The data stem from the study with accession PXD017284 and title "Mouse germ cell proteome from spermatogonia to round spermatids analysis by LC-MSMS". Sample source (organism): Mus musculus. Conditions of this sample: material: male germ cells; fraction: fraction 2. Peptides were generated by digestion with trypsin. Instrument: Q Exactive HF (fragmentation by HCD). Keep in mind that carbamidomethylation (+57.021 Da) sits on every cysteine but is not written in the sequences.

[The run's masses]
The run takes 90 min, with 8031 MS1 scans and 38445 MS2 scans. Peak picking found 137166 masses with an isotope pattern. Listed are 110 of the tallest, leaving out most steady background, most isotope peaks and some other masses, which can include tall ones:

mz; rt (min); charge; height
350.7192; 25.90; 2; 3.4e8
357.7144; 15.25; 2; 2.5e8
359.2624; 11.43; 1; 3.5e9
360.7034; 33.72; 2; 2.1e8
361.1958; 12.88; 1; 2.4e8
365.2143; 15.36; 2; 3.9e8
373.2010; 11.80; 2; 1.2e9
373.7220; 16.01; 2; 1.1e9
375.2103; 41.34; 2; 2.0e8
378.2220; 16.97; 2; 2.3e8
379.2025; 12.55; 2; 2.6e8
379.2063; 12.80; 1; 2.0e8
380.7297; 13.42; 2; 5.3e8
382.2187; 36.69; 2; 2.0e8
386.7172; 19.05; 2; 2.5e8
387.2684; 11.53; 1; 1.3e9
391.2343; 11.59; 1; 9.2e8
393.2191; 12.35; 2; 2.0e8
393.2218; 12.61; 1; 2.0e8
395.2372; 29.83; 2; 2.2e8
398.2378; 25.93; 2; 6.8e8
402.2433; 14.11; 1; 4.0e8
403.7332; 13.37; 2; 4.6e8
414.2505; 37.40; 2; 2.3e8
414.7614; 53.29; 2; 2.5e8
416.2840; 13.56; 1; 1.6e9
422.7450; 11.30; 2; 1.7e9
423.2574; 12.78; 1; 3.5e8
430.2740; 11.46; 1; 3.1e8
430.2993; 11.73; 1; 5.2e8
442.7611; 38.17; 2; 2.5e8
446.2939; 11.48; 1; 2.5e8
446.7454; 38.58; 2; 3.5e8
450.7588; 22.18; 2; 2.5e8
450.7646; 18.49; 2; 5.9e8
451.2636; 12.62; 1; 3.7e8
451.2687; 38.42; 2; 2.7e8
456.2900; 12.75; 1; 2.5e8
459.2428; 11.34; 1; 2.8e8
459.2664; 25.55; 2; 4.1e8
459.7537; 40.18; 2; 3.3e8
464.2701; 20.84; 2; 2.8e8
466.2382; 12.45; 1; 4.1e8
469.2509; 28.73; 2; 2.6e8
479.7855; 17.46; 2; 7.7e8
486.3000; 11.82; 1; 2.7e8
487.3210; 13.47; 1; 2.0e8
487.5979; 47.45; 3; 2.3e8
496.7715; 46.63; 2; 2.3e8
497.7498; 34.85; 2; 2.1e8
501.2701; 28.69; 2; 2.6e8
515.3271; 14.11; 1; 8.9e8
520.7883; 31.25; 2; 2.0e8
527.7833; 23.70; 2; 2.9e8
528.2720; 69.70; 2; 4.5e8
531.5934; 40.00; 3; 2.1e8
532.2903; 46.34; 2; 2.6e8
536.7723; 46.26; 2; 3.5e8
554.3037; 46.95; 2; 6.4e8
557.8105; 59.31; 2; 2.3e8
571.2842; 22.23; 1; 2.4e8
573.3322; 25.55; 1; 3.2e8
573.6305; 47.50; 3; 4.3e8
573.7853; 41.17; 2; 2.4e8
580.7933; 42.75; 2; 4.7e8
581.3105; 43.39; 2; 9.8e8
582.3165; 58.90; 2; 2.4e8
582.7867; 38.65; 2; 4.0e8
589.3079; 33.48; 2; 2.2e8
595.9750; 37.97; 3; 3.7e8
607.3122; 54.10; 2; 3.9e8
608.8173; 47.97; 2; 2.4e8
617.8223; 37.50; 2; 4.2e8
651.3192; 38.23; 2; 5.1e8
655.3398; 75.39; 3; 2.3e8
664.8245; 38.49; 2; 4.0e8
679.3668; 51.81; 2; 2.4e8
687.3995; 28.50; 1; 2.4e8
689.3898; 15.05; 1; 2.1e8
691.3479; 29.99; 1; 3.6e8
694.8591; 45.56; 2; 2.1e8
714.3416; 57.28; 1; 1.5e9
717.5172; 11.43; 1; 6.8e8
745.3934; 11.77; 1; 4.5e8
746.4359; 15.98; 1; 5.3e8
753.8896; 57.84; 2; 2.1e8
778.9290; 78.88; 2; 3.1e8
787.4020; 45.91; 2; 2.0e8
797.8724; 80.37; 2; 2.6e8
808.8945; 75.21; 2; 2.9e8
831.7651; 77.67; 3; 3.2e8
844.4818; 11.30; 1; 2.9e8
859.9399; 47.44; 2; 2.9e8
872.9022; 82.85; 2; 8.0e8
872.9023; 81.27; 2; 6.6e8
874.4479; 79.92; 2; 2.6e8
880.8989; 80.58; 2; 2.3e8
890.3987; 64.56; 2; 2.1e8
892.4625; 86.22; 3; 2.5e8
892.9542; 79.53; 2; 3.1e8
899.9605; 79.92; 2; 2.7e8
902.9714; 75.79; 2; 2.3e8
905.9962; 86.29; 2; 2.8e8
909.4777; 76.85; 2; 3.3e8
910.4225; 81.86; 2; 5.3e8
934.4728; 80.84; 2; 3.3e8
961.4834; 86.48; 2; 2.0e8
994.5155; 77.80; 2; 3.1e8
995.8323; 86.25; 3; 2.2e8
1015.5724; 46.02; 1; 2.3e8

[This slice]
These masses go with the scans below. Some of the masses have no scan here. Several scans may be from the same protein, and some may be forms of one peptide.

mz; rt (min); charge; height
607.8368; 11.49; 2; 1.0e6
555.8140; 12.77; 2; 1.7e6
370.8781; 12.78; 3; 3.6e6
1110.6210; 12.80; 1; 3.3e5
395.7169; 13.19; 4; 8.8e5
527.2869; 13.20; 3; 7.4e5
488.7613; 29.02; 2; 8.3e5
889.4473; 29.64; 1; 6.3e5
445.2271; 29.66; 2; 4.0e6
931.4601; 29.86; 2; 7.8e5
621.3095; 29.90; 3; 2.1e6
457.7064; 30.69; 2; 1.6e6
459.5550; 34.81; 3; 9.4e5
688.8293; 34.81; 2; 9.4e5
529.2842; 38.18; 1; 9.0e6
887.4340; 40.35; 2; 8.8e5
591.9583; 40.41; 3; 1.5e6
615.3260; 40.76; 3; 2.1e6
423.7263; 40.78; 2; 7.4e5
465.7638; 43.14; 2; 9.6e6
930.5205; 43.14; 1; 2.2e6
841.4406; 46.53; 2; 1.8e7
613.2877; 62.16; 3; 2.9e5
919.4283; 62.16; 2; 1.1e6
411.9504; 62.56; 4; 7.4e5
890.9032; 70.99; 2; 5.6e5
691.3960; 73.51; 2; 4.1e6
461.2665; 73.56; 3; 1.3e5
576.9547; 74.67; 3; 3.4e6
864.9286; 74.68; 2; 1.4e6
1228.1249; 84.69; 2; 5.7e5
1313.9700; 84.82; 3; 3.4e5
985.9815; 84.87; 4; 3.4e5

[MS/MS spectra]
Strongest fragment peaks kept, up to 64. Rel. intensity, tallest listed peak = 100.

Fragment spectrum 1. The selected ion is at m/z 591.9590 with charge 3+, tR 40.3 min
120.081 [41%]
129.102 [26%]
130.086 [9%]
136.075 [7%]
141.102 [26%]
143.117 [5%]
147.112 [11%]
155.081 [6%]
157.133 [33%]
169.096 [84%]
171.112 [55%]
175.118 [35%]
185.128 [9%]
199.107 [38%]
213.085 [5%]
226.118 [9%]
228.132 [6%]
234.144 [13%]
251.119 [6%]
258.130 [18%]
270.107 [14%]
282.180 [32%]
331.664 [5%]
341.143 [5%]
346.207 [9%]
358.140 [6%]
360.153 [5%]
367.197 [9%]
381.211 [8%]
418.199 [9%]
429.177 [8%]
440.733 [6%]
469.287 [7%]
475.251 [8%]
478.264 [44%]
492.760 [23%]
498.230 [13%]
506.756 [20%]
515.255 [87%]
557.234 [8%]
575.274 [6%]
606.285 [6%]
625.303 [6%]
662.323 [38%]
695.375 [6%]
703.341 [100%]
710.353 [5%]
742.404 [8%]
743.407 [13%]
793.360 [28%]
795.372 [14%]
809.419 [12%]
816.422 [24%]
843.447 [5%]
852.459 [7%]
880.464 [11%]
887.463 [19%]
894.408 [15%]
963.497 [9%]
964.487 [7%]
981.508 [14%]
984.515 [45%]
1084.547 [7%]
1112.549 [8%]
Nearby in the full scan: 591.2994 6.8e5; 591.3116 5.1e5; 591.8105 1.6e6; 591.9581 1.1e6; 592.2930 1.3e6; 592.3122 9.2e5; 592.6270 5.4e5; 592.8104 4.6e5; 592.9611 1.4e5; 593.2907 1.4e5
Sequence: ALQRPENATMFPQDR
Match confidence: near certain, 99%
Next best: n/a
Marked peaks: 175.118 = y1 +R | 418.199 = y3 +QD | 515.255 = y4 +P | 258.130 = y4++ | 662.323 = y5 +F | 331.664 = y5++ | 793.360 = y6 +M | 894.408 = y7 +T | 795.372 = y13++ | 185.128 = b2 +AL | 469.287 = b4 +QR | 695.375 = b6 +PE | 809.419 = b7 +N | 880.464 = b8 +A | 440.733 = b8++ | 981.508 = b9 +T | 1112.549 = b10 +M | 498.230 = y4-NH3 | 963.497 = b9-H2O | 964.487 = b9-NH3 | 157.133 = a2 | 852.459 = a8 | 1084.547 = a10 | 341.143 = int(PEN) | 120.081 = imm F

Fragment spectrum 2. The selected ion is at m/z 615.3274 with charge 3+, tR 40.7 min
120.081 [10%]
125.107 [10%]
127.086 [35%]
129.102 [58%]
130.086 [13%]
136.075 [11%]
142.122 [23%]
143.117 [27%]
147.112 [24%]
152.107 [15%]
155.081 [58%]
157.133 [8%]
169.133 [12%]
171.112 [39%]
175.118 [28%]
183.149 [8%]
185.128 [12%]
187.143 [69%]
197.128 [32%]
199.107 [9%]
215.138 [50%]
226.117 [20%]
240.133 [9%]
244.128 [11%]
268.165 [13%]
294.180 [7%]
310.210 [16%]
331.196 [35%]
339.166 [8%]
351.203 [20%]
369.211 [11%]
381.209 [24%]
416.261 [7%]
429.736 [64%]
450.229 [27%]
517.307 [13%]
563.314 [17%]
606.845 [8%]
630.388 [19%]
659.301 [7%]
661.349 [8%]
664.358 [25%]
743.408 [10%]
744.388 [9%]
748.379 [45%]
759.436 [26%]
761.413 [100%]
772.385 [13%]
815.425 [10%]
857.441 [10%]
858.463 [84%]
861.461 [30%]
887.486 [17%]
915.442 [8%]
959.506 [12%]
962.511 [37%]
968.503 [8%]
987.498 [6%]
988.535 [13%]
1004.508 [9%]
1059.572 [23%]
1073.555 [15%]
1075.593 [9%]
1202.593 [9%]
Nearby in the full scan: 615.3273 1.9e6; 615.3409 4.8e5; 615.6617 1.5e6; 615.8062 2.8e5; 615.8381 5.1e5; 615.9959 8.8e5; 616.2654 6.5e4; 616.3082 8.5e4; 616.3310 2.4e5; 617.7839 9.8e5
Sequence: LTLADKENTPPTLSSTR
Match confidence: near certain, 99%
Next best: n/a
Marked peaks: 175.118 = y1 +R | 450.229 = y4 +SST | 563.314 = y5 +L | 664.358 = y6 +T | 761.413 = y7 +P | 381.209 = y7++ | 858.463 = y8 +P | 429.736 = y8++ | 959.506 = y9 +T | 1073.555 = y10 +N | 1202.593 = y11 +E | 815.425 = y15++ | 215.138 = b2 +LT | 743.408 = y7-H2O | 744.388 = y7-NH3 | 857.441 = y16-NH3++ | 197.128 = b2-H2O | 310.210 = b3-H2O | 968.503 = b9-H2O | 187.143 = a2 | 157.133 = int(LA-CO) | 171.112 = int(TP-CO) | 185.128 = int(LA) | 199.107 = int(TP) | 244.128 = int(DK)

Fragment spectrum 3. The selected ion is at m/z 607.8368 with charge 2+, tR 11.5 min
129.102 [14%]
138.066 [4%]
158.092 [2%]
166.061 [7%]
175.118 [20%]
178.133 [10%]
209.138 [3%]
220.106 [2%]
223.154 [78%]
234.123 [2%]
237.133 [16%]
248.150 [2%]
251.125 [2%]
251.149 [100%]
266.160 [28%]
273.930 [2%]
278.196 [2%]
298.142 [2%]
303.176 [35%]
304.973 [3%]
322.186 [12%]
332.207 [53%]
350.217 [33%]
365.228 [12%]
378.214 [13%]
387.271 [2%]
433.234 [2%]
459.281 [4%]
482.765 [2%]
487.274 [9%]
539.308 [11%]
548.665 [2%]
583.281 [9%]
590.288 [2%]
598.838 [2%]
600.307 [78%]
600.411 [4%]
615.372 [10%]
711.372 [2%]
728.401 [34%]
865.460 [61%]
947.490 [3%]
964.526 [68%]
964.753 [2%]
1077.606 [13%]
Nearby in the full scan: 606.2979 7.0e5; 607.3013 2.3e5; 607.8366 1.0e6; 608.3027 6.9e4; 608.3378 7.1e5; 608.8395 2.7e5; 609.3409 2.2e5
Sequence: HLVHKPAEQR
Match confidence: near certain, 99%
Next best: n/a
Marked peaks: 175.118 = y1 +R | 303.176 = y2 +Q | 600.307 = y5 +PAE | 728.401 = y6 +K | 865.460 = y7 +H | 433.234 = y7++ | 964.526 = y8 +V | 482.765 = y8++ | 1077.606 = y9 +L | 539.308 = y9++ | 251.149 = b2 +HL | 350.217 = b3 +V | 487.274 = b4 +H | 615.372 = b5 +K | 158.092 = y1-NH3 | 583.281 = y5-NH3 | 711.372 = y6-NH3 | 947.490 = y8-NH3 | 332.207 = b3-H2O | 223.154 = a2 | 459.281 = a4 | 598.838 = prec-H2O++ | 209.138 = int(VH-CO) | 237.133 = int(VH) | 266.160 = int(HK) | 365.228 = int(VHK)

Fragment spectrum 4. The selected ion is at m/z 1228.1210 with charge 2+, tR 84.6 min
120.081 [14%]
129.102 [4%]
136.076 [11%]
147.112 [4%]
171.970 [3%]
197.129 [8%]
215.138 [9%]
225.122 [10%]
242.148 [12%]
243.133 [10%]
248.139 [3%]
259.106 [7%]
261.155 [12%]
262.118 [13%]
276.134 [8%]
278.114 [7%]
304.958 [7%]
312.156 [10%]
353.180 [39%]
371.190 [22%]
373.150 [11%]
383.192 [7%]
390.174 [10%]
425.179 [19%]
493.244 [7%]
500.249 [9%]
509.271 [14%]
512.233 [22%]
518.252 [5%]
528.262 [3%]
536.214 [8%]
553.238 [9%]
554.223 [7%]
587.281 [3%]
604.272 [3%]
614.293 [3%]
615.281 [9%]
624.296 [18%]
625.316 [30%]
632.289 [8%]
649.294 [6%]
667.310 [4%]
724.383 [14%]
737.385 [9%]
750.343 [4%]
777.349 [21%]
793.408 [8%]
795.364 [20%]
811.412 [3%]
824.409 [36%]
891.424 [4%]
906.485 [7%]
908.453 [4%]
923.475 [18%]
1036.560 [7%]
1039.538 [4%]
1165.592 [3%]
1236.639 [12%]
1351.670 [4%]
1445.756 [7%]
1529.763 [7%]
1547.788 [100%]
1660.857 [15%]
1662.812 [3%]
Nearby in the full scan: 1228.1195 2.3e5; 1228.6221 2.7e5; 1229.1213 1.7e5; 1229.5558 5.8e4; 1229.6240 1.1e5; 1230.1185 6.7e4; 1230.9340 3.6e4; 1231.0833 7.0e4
Sequence: ELQFNYIPVDAEIVSIDTFNK
Match confidence: near certain, 99%
Next best: n/a
Marked peaks: 147.112 = y1 +K | 261.155 = y2 +N | 509.271 = y4 +TF | 624.296 = y5 +D | 737.385 = y6 +I | 824.409 = y7 +S | 923.475 = y8 +V | 1036.560 = y9 +I | 1165.592 = y10 +E | 1236.639 = y11 +A | 1351.670 = y12 +D | 1547.788 = y14 +PV | 1660.857 = y15 +I | 243.133 = b2 +EL | 371.190 = b3 +Q | 518.252 = b4 +F | 795.364 = b6 +NY | 908.453 = b7 +I | 129.102 = y1-H2O | 1529.763 = y14-H2O | 225.122 = b2-H2O | 353.180 = b3-H2O | 500.249 = b4-H2O | 614.293 = b5-H2O | 615.281 = b5-NH3 | 777.349 = b6-H2O | 891.424 = b7-NH3 | 215.138 = a2 | 197.129 = int(PV) | 242.148 = int(LQ) | 248.139 = int(QF-CO) | 262.118 = int(FN) | 276.134 = int(QF) | 278.114 = int(NY) | 312.156 = int(PVD) | 383.192 = int(PVDA) | 390.174 = int(QFN) | 425.179 = int(FNY) | 512.233 = int(PVDAE) | 553.238 = int(QFNY) | 625.316 = int(PVDAEI) | 120.081 = imm F | 136.076 = imm Y

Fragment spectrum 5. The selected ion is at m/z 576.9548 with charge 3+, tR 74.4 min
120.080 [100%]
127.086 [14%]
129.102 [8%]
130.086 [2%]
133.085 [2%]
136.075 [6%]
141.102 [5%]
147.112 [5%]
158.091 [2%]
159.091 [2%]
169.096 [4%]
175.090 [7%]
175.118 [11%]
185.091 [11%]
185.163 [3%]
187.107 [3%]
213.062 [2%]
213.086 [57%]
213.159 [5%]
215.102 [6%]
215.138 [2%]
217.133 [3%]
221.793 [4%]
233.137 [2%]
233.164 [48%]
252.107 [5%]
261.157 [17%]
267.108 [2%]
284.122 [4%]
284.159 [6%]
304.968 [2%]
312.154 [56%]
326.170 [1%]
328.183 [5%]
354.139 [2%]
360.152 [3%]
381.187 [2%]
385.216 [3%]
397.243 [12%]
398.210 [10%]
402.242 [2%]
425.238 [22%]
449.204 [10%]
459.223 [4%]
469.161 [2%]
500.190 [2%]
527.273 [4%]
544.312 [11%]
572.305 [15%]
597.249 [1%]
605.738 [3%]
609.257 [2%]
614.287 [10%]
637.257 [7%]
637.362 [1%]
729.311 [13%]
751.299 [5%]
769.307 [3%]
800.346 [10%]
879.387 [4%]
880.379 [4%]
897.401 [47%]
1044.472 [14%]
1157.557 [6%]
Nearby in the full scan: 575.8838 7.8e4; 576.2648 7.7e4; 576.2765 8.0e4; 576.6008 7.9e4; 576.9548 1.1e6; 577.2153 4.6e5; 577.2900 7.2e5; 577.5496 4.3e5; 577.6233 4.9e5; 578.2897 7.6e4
Sequence: LFPDVLFPADSEHNK
Match confidence: near certain, 99%
Next best: n/a
Marked peaks: 147.112 = y1 +K | 398.210 = y3 +HN | 614.287 = y5 +SE | 729.311 = y6 +D | 800.346 = y7 +A | 897.401 = y8 +P | 449.204 = y8++ | 1044.472 = y9 +F | 1157.557 = y10 +L | 261.157 = b2 +LF | 572.305 = b5 +PDV | 129.102 = y1-H2O | 130.086 = y1-NH3 | 381.187 = y3-NH3 | 879.387 = y8-H2O | 880.379 = y8-NH3 | 233.164 = a2 | 544.312 = a5 | 141.102 = int(PA-CO) | 169.096 = int(PA) | 185.091 = int(PD-CO) | 185.163 = int(VL-CO) | 187.107 = int(DV-CO) | 213.086 = int(PD) | 213.159 = int(VL) | 215.102 = int(DV) | 252.107 = int(HN) | 267.108 = int(EH) | 284.122 = int(PAD) | 312.154 = int(PDV) | 328.183 = int(DVL) | 354.139 = int(SEH) | 360.152 = int(FPD) | 425.238 = int(PDVL) | 459.223 = int(FPDV) | 469.161 = int(DSEH) | 637.257 = int(PADSEH) | 120.080 = imm F

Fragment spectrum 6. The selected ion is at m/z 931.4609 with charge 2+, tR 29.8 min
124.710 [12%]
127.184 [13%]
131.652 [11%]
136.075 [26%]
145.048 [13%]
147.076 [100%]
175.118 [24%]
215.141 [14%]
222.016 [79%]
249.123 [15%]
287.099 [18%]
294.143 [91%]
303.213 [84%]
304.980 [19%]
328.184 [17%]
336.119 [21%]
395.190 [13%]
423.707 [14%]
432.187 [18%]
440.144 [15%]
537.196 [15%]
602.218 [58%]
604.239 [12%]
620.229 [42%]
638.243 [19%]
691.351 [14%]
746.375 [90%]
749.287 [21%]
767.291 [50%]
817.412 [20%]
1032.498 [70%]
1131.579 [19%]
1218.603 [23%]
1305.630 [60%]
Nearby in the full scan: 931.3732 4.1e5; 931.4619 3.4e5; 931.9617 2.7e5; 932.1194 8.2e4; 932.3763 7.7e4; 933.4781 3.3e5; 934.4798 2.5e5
Sequence: VDLTQSSVTNAPSGSDKR
Match confidence: near certain, 99%
Next best: n/a
Marked peaks: 175.118 = y1 +R | 303.213 = y2 +K | 746.375 = y7 | 817.412 = y8 +A | 1032.498 = y10 +TN | 1131.579 = y11 +V | 1218.603 = y12 +S | 1305.630 = y13 +S | 328.184 = b3 +VDL

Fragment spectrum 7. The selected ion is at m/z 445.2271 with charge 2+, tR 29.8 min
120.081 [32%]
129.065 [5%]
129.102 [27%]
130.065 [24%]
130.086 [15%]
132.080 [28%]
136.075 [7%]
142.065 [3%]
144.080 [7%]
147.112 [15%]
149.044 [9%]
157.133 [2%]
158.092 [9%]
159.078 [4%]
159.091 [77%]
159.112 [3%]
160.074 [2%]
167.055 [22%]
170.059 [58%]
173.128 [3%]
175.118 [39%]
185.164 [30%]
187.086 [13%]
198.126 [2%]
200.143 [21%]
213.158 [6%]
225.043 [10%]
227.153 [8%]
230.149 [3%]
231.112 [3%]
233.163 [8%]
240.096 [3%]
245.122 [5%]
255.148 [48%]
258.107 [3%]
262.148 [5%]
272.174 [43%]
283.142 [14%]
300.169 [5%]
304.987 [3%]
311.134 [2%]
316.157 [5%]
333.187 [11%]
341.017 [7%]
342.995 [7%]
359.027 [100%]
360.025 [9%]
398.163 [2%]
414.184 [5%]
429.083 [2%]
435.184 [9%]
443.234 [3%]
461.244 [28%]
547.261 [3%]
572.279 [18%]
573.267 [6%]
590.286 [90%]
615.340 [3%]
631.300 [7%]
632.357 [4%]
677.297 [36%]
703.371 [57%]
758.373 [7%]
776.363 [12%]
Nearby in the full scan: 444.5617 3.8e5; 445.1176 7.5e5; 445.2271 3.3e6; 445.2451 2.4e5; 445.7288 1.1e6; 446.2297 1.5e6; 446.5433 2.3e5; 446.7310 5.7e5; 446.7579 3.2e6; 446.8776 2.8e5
Sequence: WLEQASR
Match confidence: near certain, 99%
Next best: n/a
Marked peaks: 175.118 = y1 +R | 262.148 = y2 +S | 333.187 = y3 +A | 461.244 = y4 +Q | 590.286 = y5 +E | 703.371 = y6 +L | 300.169 = b2 +WL | 158.092 = y1-NH3 | 245.122 = y2-NH3 | 316.157 = y3-NH3 | 443.234 = y4-H2O | 572.279 = y5-H2O | 272.174 = a2 | 159.091 = imm W

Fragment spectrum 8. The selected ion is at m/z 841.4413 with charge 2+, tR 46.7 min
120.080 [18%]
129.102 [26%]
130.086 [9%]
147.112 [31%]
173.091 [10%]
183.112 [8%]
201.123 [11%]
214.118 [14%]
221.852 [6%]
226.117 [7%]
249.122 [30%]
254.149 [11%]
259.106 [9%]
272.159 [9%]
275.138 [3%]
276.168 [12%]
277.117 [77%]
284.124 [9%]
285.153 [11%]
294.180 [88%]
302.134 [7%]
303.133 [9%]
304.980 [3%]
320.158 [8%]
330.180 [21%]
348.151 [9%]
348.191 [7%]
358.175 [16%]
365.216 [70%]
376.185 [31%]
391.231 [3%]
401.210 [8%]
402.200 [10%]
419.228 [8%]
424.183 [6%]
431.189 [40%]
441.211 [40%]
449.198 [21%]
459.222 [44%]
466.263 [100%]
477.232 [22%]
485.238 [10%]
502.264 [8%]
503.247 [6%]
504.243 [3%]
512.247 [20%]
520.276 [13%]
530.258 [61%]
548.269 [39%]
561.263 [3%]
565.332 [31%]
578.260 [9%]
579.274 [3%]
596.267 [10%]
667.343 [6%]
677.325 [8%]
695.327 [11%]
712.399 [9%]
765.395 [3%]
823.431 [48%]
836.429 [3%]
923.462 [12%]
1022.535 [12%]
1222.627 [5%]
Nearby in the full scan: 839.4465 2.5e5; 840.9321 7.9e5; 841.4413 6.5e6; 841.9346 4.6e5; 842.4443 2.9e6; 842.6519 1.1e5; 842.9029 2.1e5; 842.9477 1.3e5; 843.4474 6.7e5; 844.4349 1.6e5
Sequence: VNASSSIVSASSITETK at M+1
Match confidence: toss-up, 50%
Next best: n/a
Marked peaks: 147.112 = y1 +K | 765.395 = y7 | 836.429 = y8 +A | 923.462 = y9 +S | 1022.535 = y10 +V | 1222.627 = y12 +SI | 214.118 = b2 +VN | 285.153 = b3 +A | 459.222 = b5 +SS | 129.102 = y1-H2O | 130.086 = y1-NH3 | 441.211 = b5-H2O

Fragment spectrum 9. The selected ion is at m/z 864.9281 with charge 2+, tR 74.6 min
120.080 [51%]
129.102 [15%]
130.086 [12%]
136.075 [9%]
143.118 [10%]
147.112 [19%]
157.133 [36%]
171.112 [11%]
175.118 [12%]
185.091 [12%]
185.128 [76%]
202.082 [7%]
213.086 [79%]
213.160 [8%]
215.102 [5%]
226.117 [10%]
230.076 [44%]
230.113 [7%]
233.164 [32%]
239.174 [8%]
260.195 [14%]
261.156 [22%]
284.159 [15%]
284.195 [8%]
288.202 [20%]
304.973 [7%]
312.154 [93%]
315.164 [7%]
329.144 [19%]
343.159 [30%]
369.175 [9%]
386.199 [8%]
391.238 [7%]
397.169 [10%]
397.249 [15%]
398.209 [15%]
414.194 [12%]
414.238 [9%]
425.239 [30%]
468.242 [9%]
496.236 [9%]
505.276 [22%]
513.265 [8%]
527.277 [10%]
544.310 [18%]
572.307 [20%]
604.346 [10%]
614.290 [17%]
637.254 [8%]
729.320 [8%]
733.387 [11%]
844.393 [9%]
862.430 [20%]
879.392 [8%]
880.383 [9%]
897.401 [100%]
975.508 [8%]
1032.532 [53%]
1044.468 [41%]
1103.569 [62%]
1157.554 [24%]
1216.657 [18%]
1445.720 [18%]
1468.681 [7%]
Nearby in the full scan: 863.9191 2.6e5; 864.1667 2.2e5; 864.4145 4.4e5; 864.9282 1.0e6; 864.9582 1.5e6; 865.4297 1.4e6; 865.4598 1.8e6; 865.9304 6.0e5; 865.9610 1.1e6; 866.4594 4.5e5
Same neutral mass as scan 5, at another charge and at about the same time. The peaks in common include that scan's b5, y1, y3, y5, y6, y8, y9 and y10.
Sequence: LFPDVLFPADSEHNK
Match confidence: near certain, 99%
Next best: n/a
Marked peaks: 147.112 = y1 +K | 398.209 = y3 +HN | 614.290 = y5 +SE | 729.320 = y6 +D | 897.401 = y8 +PA | 1044.468 = y9 +F | 1157.554 = y10 +L | 1468.681 = y13 +PDV | 261.156 = b2 +LF | 572.307 = b5 +PDV | 129.102 = y1-H2O | 130.086 = y1-NH3 | 879.392 = y8-H2O | 880.383 = y8-NH3 | 233.164 = a2 | 544.310 = a5 | 312.154 = int(PDV) | 425.239 = int(PDVL) | 637.254 = int(PADSEH) | 120.080 = imm F

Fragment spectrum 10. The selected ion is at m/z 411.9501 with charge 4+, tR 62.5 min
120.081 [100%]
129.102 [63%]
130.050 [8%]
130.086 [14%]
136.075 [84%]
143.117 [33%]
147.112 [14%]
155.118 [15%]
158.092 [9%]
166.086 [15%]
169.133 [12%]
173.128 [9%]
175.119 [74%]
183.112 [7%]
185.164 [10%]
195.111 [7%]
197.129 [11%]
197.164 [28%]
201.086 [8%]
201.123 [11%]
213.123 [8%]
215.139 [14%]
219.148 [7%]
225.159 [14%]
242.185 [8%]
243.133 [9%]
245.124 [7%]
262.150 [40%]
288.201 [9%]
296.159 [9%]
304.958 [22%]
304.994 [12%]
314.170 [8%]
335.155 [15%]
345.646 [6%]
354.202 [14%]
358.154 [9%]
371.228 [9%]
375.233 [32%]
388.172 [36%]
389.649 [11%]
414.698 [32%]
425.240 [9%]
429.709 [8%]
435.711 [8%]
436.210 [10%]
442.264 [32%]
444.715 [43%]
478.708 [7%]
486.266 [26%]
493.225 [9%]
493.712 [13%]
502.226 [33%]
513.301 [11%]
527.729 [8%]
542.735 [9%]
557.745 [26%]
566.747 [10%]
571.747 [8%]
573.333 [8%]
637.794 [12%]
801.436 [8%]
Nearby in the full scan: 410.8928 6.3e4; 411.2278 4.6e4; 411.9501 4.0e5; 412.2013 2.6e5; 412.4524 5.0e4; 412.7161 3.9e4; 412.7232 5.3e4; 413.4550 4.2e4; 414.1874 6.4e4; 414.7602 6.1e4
Sequence: unassigned

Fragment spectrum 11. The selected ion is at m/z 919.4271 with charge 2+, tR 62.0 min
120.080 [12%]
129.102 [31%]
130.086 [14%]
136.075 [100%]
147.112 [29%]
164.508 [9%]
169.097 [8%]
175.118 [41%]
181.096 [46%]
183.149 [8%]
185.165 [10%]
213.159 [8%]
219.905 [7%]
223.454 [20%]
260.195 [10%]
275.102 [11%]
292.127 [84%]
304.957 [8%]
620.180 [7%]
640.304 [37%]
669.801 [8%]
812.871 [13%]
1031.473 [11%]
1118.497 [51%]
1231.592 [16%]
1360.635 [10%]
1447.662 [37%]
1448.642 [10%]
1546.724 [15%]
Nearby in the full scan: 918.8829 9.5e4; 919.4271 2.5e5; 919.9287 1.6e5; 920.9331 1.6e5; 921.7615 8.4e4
Sequence: YQVSEISIYDSTNYR
Match confidence: near certain, 99%
Next best: n/a
Marked peaks: 175.118 = y1 +R | 640.304 = y5 | 1031.473 = y8 +IYD | 1118.497 = y9 +S | 1231.592 = y10 +I | 1360.635 = y11 +E | 1447.662 = y12 +S | 1546.724 = y13 +V | 292.127 = b2 +YQ | 275.102 = b2-NH3 | 136.075 = imm Y

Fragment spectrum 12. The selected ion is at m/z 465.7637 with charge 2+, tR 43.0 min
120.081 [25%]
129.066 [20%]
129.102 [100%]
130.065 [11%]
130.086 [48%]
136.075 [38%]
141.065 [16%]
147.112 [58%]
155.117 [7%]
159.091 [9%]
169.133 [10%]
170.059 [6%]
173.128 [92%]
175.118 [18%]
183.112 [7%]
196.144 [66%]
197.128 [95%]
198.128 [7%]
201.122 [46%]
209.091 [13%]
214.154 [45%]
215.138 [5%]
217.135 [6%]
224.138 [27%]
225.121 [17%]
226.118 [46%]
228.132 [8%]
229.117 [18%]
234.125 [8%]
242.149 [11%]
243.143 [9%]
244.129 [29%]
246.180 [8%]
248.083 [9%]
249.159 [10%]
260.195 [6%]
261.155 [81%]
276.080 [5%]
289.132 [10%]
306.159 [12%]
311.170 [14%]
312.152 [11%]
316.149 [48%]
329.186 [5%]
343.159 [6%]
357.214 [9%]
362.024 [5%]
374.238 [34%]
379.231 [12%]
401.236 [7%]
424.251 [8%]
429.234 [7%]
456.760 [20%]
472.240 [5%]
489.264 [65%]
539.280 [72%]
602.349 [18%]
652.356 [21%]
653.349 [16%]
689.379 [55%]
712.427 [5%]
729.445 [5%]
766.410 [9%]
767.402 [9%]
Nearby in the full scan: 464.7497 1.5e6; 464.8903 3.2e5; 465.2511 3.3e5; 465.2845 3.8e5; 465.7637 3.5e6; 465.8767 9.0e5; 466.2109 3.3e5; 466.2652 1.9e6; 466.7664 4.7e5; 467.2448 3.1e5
Sequence: QLSLDINK
Match confidence: near certain, 99%
Next best: n/a
Marked peaks: 147.112 = y1 +K | 261.155 = y2 +N | 374.238 = y3 +I | 489.264 = y4 +D | 602.349 = y5 +L | 689.379 = y6 +S | 242.149 = b2 +QL | 129.102 = y1-H2O | 130.086 = y1-NH3 | 243.143 = y2-H2O | 244.129 = y2-NH3 | 357.214 = y3-NH3 | 472.240 = y4-NH3 | 224.138 = b2-H2O | 225.121 = b2-NH3 | 311.170 = b3-H2O | 312.152 = b3-NH3 | 424.251 = b4-H2O | 539.280 = b5-H2O | 653.349 = b6-NH3 | 766.410 = b7-H2O | 214.154 = a2 | 456.760 = prec-H2O++ | 173.128 = int(LS-CO) | 183.112 = int(LS-H2O) | 201.122 = int(LS) | 228.132 = int(IN) | 229.117 = int(LD) | 316.149 = int(SLD) | 343.159 = int(DIN) | 429.234 = int(LSLD)

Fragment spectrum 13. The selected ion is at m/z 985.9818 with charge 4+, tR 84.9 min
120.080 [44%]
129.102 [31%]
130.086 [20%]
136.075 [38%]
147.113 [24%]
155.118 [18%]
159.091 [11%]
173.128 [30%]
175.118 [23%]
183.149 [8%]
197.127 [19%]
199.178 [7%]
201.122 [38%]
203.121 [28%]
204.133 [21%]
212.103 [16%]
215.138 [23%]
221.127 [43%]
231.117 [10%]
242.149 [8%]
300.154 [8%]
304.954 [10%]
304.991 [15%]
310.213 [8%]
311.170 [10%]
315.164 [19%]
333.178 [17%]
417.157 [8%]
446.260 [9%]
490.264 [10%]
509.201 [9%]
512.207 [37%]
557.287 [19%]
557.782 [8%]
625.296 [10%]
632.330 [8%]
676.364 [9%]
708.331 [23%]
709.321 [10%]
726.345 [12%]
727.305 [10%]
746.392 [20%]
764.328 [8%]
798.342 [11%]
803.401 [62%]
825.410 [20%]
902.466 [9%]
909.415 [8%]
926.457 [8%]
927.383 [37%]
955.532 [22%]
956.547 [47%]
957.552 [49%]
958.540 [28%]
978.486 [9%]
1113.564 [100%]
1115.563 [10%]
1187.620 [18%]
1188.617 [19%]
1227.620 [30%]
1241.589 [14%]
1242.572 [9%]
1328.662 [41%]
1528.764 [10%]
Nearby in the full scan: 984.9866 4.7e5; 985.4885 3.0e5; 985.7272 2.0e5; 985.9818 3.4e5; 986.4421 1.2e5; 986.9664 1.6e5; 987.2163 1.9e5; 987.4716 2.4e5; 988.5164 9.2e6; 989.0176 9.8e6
Sequence: VMYDFAAEP[Oxidation]GNNELTVTEGEIITVTNPNVGGGWLEGK at M+3
Match confidence: very likely, 90%
Next best: n/a
Marked peaks: 147.113 = y1 +K | 204.133 = y2 +G | 333.178 = y3 +E | 446.260 = y4 +L | 632.330 = y5 +W | 746.392 = y7 +GG | 803.401 = y8 +G | 902.466 = y9 +V | 1113.564 = y11 +PN | 557.287 = y11++ | 1227.620 = y12 +N | 1328.662 = y13 +T | 1528.764 = y15 +TV | 231.117 = b2 +VM | 509.201 = b4 +YD | 727.305 = b6 +FA | 798.342 = b7 +A | 927.383 = b8 +E | 129.102 = y1-H2O | 130.086 = y1-NH3 | 315.164 = y3-H2O | 203.121 = a2 | 173.128 = int(TV-CO) | 197.127 = int(LT-H2O) | 201.122 = int(TV) | 212.103 = int(NP) | 215.138 = int(LT) | 300.154 = int(GEI) | 311.170 = int(PNV) | 417.157 = int(TEGE) | 120.080 = imm F | 136.075 = imm Y | 159.091 = imm W

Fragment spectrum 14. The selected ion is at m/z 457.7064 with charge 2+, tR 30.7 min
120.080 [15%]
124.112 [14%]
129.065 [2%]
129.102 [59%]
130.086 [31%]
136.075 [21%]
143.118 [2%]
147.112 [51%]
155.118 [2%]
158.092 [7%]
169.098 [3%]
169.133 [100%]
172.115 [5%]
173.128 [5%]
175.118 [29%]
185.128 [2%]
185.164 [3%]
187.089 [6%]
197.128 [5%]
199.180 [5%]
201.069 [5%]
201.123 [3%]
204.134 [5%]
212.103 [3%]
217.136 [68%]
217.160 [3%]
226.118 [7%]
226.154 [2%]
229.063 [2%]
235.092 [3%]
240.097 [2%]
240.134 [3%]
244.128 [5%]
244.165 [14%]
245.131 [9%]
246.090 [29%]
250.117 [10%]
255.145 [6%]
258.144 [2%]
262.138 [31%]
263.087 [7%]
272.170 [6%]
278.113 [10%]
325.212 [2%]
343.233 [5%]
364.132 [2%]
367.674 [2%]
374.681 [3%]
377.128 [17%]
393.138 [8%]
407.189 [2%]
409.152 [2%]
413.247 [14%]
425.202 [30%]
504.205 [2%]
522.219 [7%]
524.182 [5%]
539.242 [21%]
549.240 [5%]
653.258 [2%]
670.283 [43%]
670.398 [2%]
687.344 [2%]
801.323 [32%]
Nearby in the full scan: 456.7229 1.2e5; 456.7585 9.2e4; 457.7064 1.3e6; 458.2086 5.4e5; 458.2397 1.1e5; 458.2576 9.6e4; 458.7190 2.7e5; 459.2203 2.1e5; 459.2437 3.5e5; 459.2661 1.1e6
Sequence: IMMNYDK
Match confidence: near certain, 99%
Next best: n/a
Marked peaks: 147.112 = y1 +K | 262.138 = y2 +D | 425.202 = y3 +Y | 539.242 = y4 +N | 670.283 = y5 +M | 801.323 = y6 +M | 245.131 = b2 +IM | 129.102 = y1-H2O | 130.086 = y1-NH3 | 244.128 = y2-H2O | 407.189 = y3-H2O | 522.219 = y4-NH3 | 653.258 = y5-NH3 | 217.136 = a2 | 235.092 = int(MM-CO) | 246.090 = int(MN) | 250.117 = int(NY-CO) | 263.087 = int(MM) | 278.113 = int(NY) | 377.128 = int(MMN) | 393.138 = int(NYD) | 409.152 = int(MNY) | 524.182 = int(MNYD) | 136.075 = imm Y

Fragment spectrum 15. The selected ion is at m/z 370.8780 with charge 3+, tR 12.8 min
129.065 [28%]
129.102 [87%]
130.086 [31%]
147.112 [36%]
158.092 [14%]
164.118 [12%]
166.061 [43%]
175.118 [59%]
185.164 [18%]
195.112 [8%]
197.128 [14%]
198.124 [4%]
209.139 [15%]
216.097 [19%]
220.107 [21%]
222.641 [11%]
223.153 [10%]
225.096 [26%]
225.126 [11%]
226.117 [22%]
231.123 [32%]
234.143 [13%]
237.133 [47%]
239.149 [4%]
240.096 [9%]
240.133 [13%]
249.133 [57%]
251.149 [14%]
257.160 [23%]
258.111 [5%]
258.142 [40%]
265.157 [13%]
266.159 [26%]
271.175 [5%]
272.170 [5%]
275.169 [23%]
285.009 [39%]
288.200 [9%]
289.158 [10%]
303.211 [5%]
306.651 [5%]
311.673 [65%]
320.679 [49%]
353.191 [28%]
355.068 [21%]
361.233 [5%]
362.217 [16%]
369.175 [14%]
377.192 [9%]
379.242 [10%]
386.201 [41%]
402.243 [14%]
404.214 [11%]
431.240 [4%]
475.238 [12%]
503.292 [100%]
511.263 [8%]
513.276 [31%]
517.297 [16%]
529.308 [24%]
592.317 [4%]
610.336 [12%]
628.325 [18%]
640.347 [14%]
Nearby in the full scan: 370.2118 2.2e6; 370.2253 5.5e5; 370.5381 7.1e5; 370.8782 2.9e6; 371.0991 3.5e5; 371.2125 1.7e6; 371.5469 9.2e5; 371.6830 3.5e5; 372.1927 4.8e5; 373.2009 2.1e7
Sequence: KHISQLEQK
Match confidence: near certain, 99%
Next best: n/a
Marked peaks: 147.112 = y1 +K | 275.169 = y2 +Q | 404.214 = y3 +E | 517.297 = y4 +L | 266.159 = b2 +KH | 379.242 = b3 +I | 129.102 = y1-H2O | 130.086 = y1-NH3 | 257.160 = y2-H2O | 258.142 = y2-NH3 | 386.201 = y3-H2O | 628.325 = y5-NH3 | 249.133 = b2-NH3 | 361.233 = b3-H2O | 362.217 = b3-NH3 | 225.126 = b4-NH3++ | 289.158 = b5-NH3++

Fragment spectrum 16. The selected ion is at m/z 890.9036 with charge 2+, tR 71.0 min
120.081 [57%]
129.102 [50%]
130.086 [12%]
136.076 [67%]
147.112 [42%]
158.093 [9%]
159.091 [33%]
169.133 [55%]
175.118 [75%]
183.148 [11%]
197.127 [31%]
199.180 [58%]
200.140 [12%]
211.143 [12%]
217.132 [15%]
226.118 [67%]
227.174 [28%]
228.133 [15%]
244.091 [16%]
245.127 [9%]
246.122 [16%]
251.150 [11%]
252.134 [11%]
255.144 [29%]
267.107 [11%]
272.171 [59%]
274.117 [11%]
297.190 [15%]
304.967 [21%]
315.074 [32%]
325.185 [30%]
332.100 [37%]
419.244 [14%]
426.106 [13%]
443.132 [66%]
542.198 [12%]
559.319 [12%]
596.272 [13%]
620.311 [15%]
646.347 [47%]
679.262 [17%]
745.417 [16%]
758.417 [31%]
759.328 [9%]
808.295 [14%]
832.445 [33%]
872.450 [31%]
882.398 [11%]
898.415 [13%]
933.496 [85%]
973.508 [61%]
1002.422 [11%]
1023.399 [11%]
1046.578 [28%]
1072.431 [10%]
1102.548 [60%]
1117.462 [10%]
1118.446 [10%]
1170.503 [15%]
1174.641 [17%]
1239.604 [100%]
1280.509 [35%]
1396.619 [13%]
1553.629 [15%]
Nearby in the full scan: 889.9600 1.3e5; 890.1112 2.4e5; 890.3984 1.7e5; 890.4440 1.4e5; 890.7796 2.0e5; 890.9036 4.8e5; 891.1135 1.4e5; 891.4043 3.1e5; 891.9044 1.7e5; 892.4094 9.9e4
Sequence: CGNQ[Ammonia-loss]VHETNPLEMLR
Match confidence: likely, 65%
Next best: CGN[Ammonia-loss]QVHETNPLEMLR [long shot, 10%]
These differ only in where the modification sits.
Marked peaks (top candidate): 175.118 = y1 +R | 419.244 = y3 +ML | 758.417 = y6 +PLE | 872.450 = y7 +N | 973.508 = y8 +T | 1102.548 = y9 +E | 1239.604 = y10 +H | 620.311 = y10++ | 332.100 = b3 +CGN | 443.132 = b4 +Q[Ammonia-loss] | 542.198 = b5 +V | 679.262 = b6 +H | 808.295 = b7 +E | 1023.399 = b9 +TN | 158.093 = y1-NH3 | 315.074 = b3-NH3 | 426.106 = b4-NH3 | 882.398 = prec-NH3++ | 325.185 = int(NPL)

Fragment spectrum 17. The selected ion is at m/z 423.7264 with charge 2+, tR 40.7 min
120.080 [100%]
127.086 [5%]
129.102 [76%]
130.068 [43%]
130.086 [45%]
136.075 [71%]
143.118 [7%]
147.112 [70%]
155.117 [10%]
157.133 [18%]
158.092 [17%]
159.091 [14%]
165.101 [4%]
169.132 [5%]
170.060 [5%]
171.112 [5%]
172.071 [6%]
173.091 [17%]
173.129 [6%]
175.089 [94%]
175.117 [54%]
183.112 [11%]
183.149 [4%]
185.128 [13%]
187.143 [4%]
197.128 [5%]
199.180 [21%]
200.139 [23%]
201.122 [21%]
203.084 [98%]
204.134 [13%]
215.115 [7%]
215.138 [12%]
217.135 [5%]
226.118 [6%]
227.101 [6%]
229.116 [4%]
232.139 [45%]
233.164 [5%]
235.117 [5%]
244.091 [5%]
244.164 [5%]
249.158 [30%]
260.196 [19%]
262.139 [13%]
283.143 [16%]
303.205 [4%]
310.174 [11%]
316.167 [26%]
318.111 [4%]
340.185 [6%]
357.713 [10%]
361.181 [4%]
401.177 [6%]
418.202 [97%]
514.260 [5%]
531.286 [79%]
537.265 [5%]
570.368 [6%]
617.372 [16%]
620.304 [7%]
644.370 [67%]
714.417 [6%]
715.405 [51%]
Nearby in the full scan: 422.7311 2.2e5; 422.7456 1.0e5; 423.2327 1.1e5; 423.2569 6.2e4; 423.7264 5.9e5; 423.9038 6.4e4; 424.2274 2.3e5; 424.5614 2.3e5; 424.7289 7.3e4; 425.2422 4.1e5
Sequence: MALLGEGR
Match confidence: near certain, 99%
Next best: n/a
Marked peaks: 175.117 = y1 +R | 232.139 = y2 +G | 361.181 = y3 +E | 418.202 = y4 +G | 531.286 = y5 +L | 644.370 = y6 +L | 715.405 = y7 +A | 203.084 = b2 +MA | 316.167 = b3 +L | 158.092 = y1-NH3 | 215.115 = y2-NH3 | 401.177 = y4-NH3 | 514.260 = y5-NH3 | 175.089 = a2 | 143.118 = int(LG-CO) | 157.133 = int(AL-CO) | 171.112 = int(LG) | 185.128 = int(AL) | 244.091 = int(GEG)

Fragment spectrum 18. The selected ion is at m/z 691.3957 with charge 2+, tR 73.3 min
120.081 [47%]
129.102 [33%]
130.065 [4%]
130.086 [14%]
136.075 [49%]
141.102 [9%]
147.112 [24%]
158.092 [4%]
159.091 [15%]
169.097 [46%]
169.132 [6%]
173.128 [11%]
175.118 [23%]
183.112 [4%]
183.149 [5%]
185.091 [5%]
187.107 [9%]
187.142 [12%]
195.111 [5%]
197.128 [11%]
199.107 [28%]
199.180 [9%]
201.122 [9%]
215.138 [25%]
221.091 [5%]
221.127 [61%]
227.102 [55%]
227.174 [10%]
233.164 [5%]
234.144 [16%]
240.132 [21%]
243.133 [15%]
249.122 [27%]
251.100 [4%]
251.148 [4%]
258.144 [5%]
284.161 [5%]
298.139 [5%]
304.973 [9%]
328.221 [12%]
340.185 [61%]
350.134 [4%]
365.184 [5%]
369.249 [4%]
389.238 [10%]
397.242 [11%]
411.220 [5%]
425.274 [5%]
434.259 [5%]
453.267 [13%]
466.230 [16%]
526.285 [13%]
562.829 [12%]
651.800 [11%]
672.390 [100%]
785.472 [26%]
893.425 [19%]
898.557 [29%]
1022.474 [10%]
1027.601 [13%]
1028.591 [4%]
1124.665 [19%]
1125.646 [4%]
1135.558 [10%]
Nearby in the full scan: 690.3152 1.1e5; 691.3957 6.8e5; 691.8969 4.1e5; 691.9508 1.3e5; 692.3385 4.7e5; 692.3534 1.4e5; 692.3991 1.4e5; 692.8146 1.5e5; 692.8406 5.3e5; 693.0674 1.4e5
Sequence: VSAPELIPSVLEK
Match confidence: near certain, 99%
Next best: n/a
Marked peaks: 147.112 = y1 +K | 389.238 = y3 +LE | 672.390 = y6 +PSV | 785.472 = y7 +I | 898.557 = y8 +L | 1027.601 = y9 +E | 562.829 = y10++ +P | 187.107 = b2 +VS | 258.144 = b3 +A | 129.102 = y1-H2O | 130.086 = y1-NH3 | 169.097 = b2-H2O | 240.132 = b3-H2O | 466.230 = b5-H2O | 284.161 = int(PSV) | 298.139 = int(APE) | 340.185 = int(PEL) | 397.242 = int(IPSV) | 411.220 = int(APEL) | 453.267 = int(PELI) | 526.285 = int(PSVLE)

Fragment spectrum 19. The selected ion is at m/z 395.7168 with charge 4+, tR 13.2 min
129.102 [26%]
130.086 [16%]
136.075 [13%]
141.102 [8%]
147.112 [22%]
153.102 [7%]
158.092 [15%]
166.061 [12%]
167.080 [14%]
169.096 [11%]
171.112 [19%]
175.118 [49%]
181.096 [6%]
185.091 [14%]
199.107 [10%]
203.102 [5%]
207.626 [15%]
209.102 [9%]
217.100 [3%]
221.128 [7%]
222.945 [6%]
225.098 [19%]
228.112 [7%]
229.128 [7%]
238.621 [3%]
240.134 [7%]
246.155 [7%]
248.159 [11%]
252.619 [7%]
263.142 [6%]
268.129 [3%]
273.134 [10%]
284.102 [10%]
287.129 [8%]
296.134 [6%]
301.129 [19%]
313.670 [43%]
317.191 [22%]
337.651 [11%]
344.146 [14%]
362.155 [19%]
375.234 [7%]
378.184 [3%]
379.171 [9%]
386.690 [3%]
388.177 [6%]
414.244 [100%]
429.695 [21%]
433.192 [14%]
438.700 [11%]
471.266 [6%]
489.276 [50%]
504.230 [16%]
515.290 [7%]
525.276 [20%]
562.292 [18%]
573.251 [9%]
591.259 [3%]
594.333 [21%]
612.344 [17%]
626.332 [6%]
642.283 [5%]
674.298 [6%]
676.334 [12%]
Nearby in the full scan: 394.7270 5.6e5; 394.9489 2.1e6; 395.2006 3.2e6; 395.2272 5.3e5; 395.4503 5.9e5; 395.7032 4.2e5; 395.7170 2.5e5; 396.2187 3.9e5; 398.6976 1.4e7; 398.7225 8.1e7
Sequence: VQLQGLDLSHNSLR
Match confidence: very likely, 90%
Next best: n/a
Marked peaks: 175.118 = y1 +R | 375.234 = y3 +SL | 489.276 = y4 +N | 626.332 = y5 +H | 313.670 = y5++ | 158.092 = y1-NH3 | 471.266 = y4-H2O
Apparently also in the isolation window: SHHAASTTTAPTPAAR (4+, m/z 394.95): 225.098 = b2 | 246.155 = y2 | 317.191 = y3 | 362.155 = b3 | 414.244 = y4 | 433.192 = b4 | 504.230 = b5 | 515.290 = y5 | 591.259 = b6 | 612.344 = y6

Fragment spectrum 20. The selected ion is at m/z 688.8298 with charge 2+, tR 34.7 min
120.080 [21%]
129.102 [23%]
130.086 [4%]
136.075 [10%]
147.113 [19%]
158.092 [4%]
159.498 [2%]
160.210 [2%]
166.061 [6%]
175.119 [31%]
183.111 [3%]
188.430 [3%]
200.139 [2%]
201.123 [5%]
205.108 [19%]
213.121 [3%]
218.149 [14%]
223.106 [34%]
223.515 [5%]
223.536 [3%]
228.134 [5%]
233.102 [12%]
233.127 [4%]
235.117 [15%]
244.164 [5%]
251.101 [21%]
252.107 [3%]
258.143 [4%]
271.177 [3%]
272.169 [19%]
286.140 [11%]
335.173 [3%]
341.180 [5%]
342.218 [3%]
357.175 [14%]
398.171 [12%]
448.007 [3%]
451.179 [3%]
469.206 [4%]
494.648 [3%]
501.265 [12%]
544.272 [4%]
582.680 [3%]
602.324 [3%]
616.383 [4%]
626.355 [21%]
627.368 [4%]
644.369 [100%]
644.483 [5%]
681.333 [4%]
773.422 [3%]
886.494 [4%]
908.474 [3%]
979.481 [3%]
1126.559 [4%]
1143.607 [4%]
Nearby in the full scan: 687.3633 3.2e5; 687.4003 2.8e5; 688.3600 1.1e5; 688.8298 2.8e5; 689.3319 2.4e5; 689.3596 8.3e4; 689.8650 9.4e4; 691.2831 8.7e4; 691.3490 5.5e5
Sequence: SYFAINHNPDAK
Match confidence: near certain, 99%
Next best: n/a
Marked peaks: 147.113 = y1 +K | 218.149 = y2 +A | 544.272 = y5 +NPD | 681.333 = y6 +H | 979.481 = y9 +AIN | 1126.559 = y10 +F | 251.101 = b2 +SY | 398.171 = b3 +F | 469.206 = b4 +A | 129.102 = y1-H2O | 130.086 = y1-NH3 | 200.139 = y2-H2O | 201.123 = y2-NH3 | 223.106 = a2 | 120.080 = imm F | 136.075 = imm Y

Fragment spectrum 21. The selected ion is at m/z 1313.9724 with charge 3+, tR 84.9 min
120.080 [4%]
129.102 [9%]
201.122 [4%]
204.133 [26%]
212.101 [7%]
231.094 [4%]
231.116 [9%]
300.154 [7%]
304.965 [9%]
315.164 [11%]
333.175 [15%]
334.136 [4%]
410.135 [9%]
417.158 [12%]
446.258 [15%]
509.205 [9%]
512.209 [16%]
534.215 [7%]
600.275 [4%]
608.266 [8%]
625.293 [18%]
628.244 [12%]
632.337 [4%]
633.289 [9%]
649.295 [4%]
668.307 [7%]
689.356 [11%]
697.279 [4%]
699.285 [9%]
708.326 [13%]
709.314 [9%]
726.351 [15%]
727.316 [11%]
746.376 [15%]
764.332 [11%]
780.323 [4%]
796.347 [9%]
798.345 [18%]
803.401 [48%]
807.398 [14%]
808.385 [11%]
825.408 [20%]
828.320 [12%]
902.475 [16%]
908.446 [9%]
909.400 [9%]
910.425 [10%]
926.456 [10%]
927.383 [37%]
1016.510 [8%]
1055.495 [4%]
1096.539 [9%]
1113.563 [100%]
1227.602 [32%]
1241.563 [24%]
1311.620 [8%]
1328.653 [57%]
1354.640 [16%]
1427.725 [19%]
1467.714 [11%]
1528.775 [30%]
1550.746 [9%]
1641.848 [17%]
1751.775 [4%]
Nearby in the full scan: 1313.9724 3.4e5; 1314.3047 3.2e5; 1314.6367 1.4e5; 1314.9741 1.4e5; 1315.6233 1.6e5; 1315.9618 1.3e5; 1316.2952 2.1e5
Sequence: VMYDFAAEP[Oxidation]GNNELTVTEGEIITVTNPNVGGGWLEGK at M+2
Match confidence: very likely, 90%
Next best: n/a
Marked peaks: 204.133 = y2 +GK | 333.175 = y3 +E | 446.258 = y4 +L | 632.337 = y5 +W | 689.356 = y6 +G | 746.376 = y7 +G | 803.401 = y8 +G | 902.475 = y9 +V | 1016.510 = y10 +N | 1113.563 = y11 +P | 1227.602 = y12 +N | 1328.653 = y13 +T | 1427.725 = y14 +V | 1528.775 = y15 +T | 1641.848 = y16 +I | 231.116 = b2 +VM | 509.205 = b4 +YD | 727.316 = b6 +FA | 798.345 = b7 +A | 927.383 = b8 +E | 129.102 = y1-H2O | 315.164 = y3-H2O | 1096.539 = y11-NH3 | 1311.620 = y13-NH3 | 201.122 = int(TV) | 212.101 = int(NP) | 231.094 = int(TE) | 300.154 = int(GEI) | 334.136 = int(DFA) | 410.135 = int(MYD) | 417.158 = int(TEGE) | 120.080 = imm F

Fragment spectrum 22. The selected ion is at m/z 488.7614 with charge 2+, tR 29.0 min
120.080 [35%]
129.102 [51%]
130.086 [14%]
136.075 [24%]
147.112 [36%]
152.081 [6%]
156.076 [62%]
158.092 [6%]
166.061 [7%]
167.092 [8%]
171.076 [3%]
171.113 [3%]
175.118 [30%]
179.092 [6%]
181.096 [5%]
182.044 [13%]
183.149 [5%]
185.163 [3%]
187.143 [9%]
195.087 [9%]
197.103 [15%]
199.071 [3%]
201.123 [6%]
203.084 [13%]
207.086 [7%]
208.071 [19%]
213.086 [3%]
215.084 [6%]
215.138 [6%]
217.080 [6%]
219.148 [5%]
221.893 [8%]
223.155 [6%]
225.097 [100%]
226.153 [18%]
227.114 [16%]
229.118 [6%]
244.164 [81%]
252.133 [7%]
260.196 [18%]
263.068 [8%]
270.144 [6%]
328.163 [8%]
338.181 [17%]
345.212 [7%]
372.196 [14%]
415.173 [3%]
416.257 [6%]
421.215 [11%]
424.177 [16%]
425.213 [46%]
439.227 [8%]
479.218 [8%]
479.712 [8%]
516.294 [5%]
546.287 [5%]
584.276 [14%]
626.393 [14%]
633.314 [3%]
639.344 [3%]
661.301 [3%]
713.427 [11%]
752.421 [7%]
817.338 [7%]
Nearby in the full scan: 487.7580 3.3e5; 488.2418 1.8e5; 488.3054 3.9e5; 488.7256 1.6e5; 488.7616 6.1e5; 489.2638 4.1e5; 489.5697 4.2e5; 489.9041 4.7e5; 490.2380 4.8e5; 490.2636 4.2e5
Sequence: SHITIPTAH
Match confidence: near certain, 99%
Next best: n/a
Marked peaks: 156.076 = y1 +H | 227.114 = y2 +A | 328.163 = y3 +T | 425.213 = y4 +P | 639.344 = y6 +TI | 752.421 = y7 +I | 225.097 = b2 +SH | 338.181 = b3 +I | 439.227 = b4 +T | 207.086 = b2-H2O | 421.215 = b4-H2O | 197.103 = a2 | 252.133 = int(PTA-H2O) | 270.144 = int(PTA)

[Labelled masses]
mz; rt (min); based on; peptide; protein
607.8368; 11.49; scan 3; HLVHKPAEQR; Rrm2
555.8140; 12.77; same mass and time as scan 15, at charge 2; KHISQLEQK; Cep85
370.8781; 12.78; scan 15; KHISQLEQK; Cep85
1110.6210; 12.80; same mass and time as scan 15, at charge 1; KHISQLEQK; Cep85
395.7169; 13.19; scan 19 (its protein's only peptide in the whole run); VQLQGLDLSHNSLR; Cd14 (rests on one peptide)
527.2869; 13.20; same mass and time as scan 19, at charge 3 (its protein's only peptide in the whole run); VQLQGLDLSHNSLR; Cd14 (rests on one peptide)
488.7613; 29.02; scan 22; SHITIPTAH; Cep85
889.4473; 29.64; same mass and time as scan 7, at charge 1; WLEQASR; Kntc1
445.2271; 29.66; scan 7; WLEQASR; Kntc1
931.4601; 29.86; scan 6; VDLTQSSVTNAPSGSDKR; Jmjd1c
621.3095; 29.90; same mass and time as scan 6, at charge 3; VDLTQSSVTNAPSGSDKR; Jmjd1c
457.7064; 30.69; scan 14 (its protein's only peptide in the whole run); IMMNYDK; Pik3r3 (rests on one peptide)
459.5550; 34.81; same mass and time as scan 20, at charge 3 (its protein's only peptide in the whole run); SYFAINHNPDAK; Lhx9 (or a close relative) (rests on one peptide)
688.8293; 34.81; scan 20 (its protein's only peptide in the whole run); SYFAINHNPDAK; Lhx9 (or a close relative) (rests on one peptide)
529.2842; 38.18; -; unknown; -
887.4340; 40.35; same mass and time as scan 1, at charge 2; ALQRPENATMFPQDR; Rbm44
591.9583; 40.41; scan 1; ALQRPENATMFPQDR; Rbm44
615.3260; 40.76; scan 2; LTLADKENTPPTLSSTR; Rrm2
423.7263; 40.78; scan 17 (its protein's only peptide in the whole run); MALLGEGR; Gli3 (rests on one peptide)
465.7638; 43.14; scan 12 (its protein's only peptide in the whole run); QLSLDINK; Brd4 (or a close relative) (rests on one peptide)
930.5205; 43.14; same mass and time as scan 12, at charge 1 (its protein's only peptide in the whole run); QLSLDINK; Brd4 (or a close relative) (rests on one peptide)
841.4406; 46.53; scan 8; VNASSSIVSASSITETK at M+1 (uncertain); Rbm44, if the peptide is right
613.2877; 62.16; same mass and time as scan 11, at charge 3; YQVSEISIYDSTNYR; Rbm44
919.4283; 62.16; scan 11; YQVSEISIYDSTNYR; Rbm44
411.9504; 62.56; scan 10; unknown; -
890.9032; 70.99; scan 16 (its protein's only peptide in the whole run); CGNQ[Ammonia-loss]VHETNPLEMLR (uncertain); Pcgf5, if the peptide is right (rests on one peptide)
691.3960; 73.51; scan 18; VSAPELIPSVLEK; Kntc1
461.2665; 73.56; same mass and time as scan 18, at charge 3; VSAPELIPSVLEK; Kntc1
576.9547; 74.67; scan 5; LFPDVLFPADSEHNK; Mapk8
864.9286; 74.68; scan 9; LFPDVLFPADSEHNK; Mapk8
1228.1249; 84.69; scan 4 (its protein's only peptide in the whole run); ELQFNYIPVDAEIVSIDTFNK; Kptn (rests on one peptide)
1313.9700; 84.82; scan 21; VMYDFAAEP[Oxidation]GNNELTVTEGEIITVTNPNVGGGWLEGK at M+2; Snx9
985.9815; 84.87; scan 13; VMYDFAAEP[Oxidation]GNNELTVTEGEIITVTNPNVGGGWLEGK at M+3; Snx9

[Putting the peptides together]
- Scans 1 and 11: 2 peptides of RNA-binding protein 44 (Rbm44, Q3V089). These scans cover residues 328-342 and 815-829 of its 1013 residues. Scan 8 may belong here too.
- Scans 2 and 3: 2 peptides of Ribonucleoside-diphosphate reductase subunit M2 (Rrm2, P11157). These scans cover residues 25-41 and 280-289 of its 390 residues.
- Scans 7 and 18: 2 peptides of Kinetochore-associated protein 1 (Kntc1, Q8C3Y4). These scans cover residues 627-633 and 727-739 of its 2207 residues.
- Scans 15 and 22: 2 peptides of Centrosomal protein of 85 kDa (Cep85, Q8BMK0). These scans cover residues 84-92 and 348-356 of its 761 residues.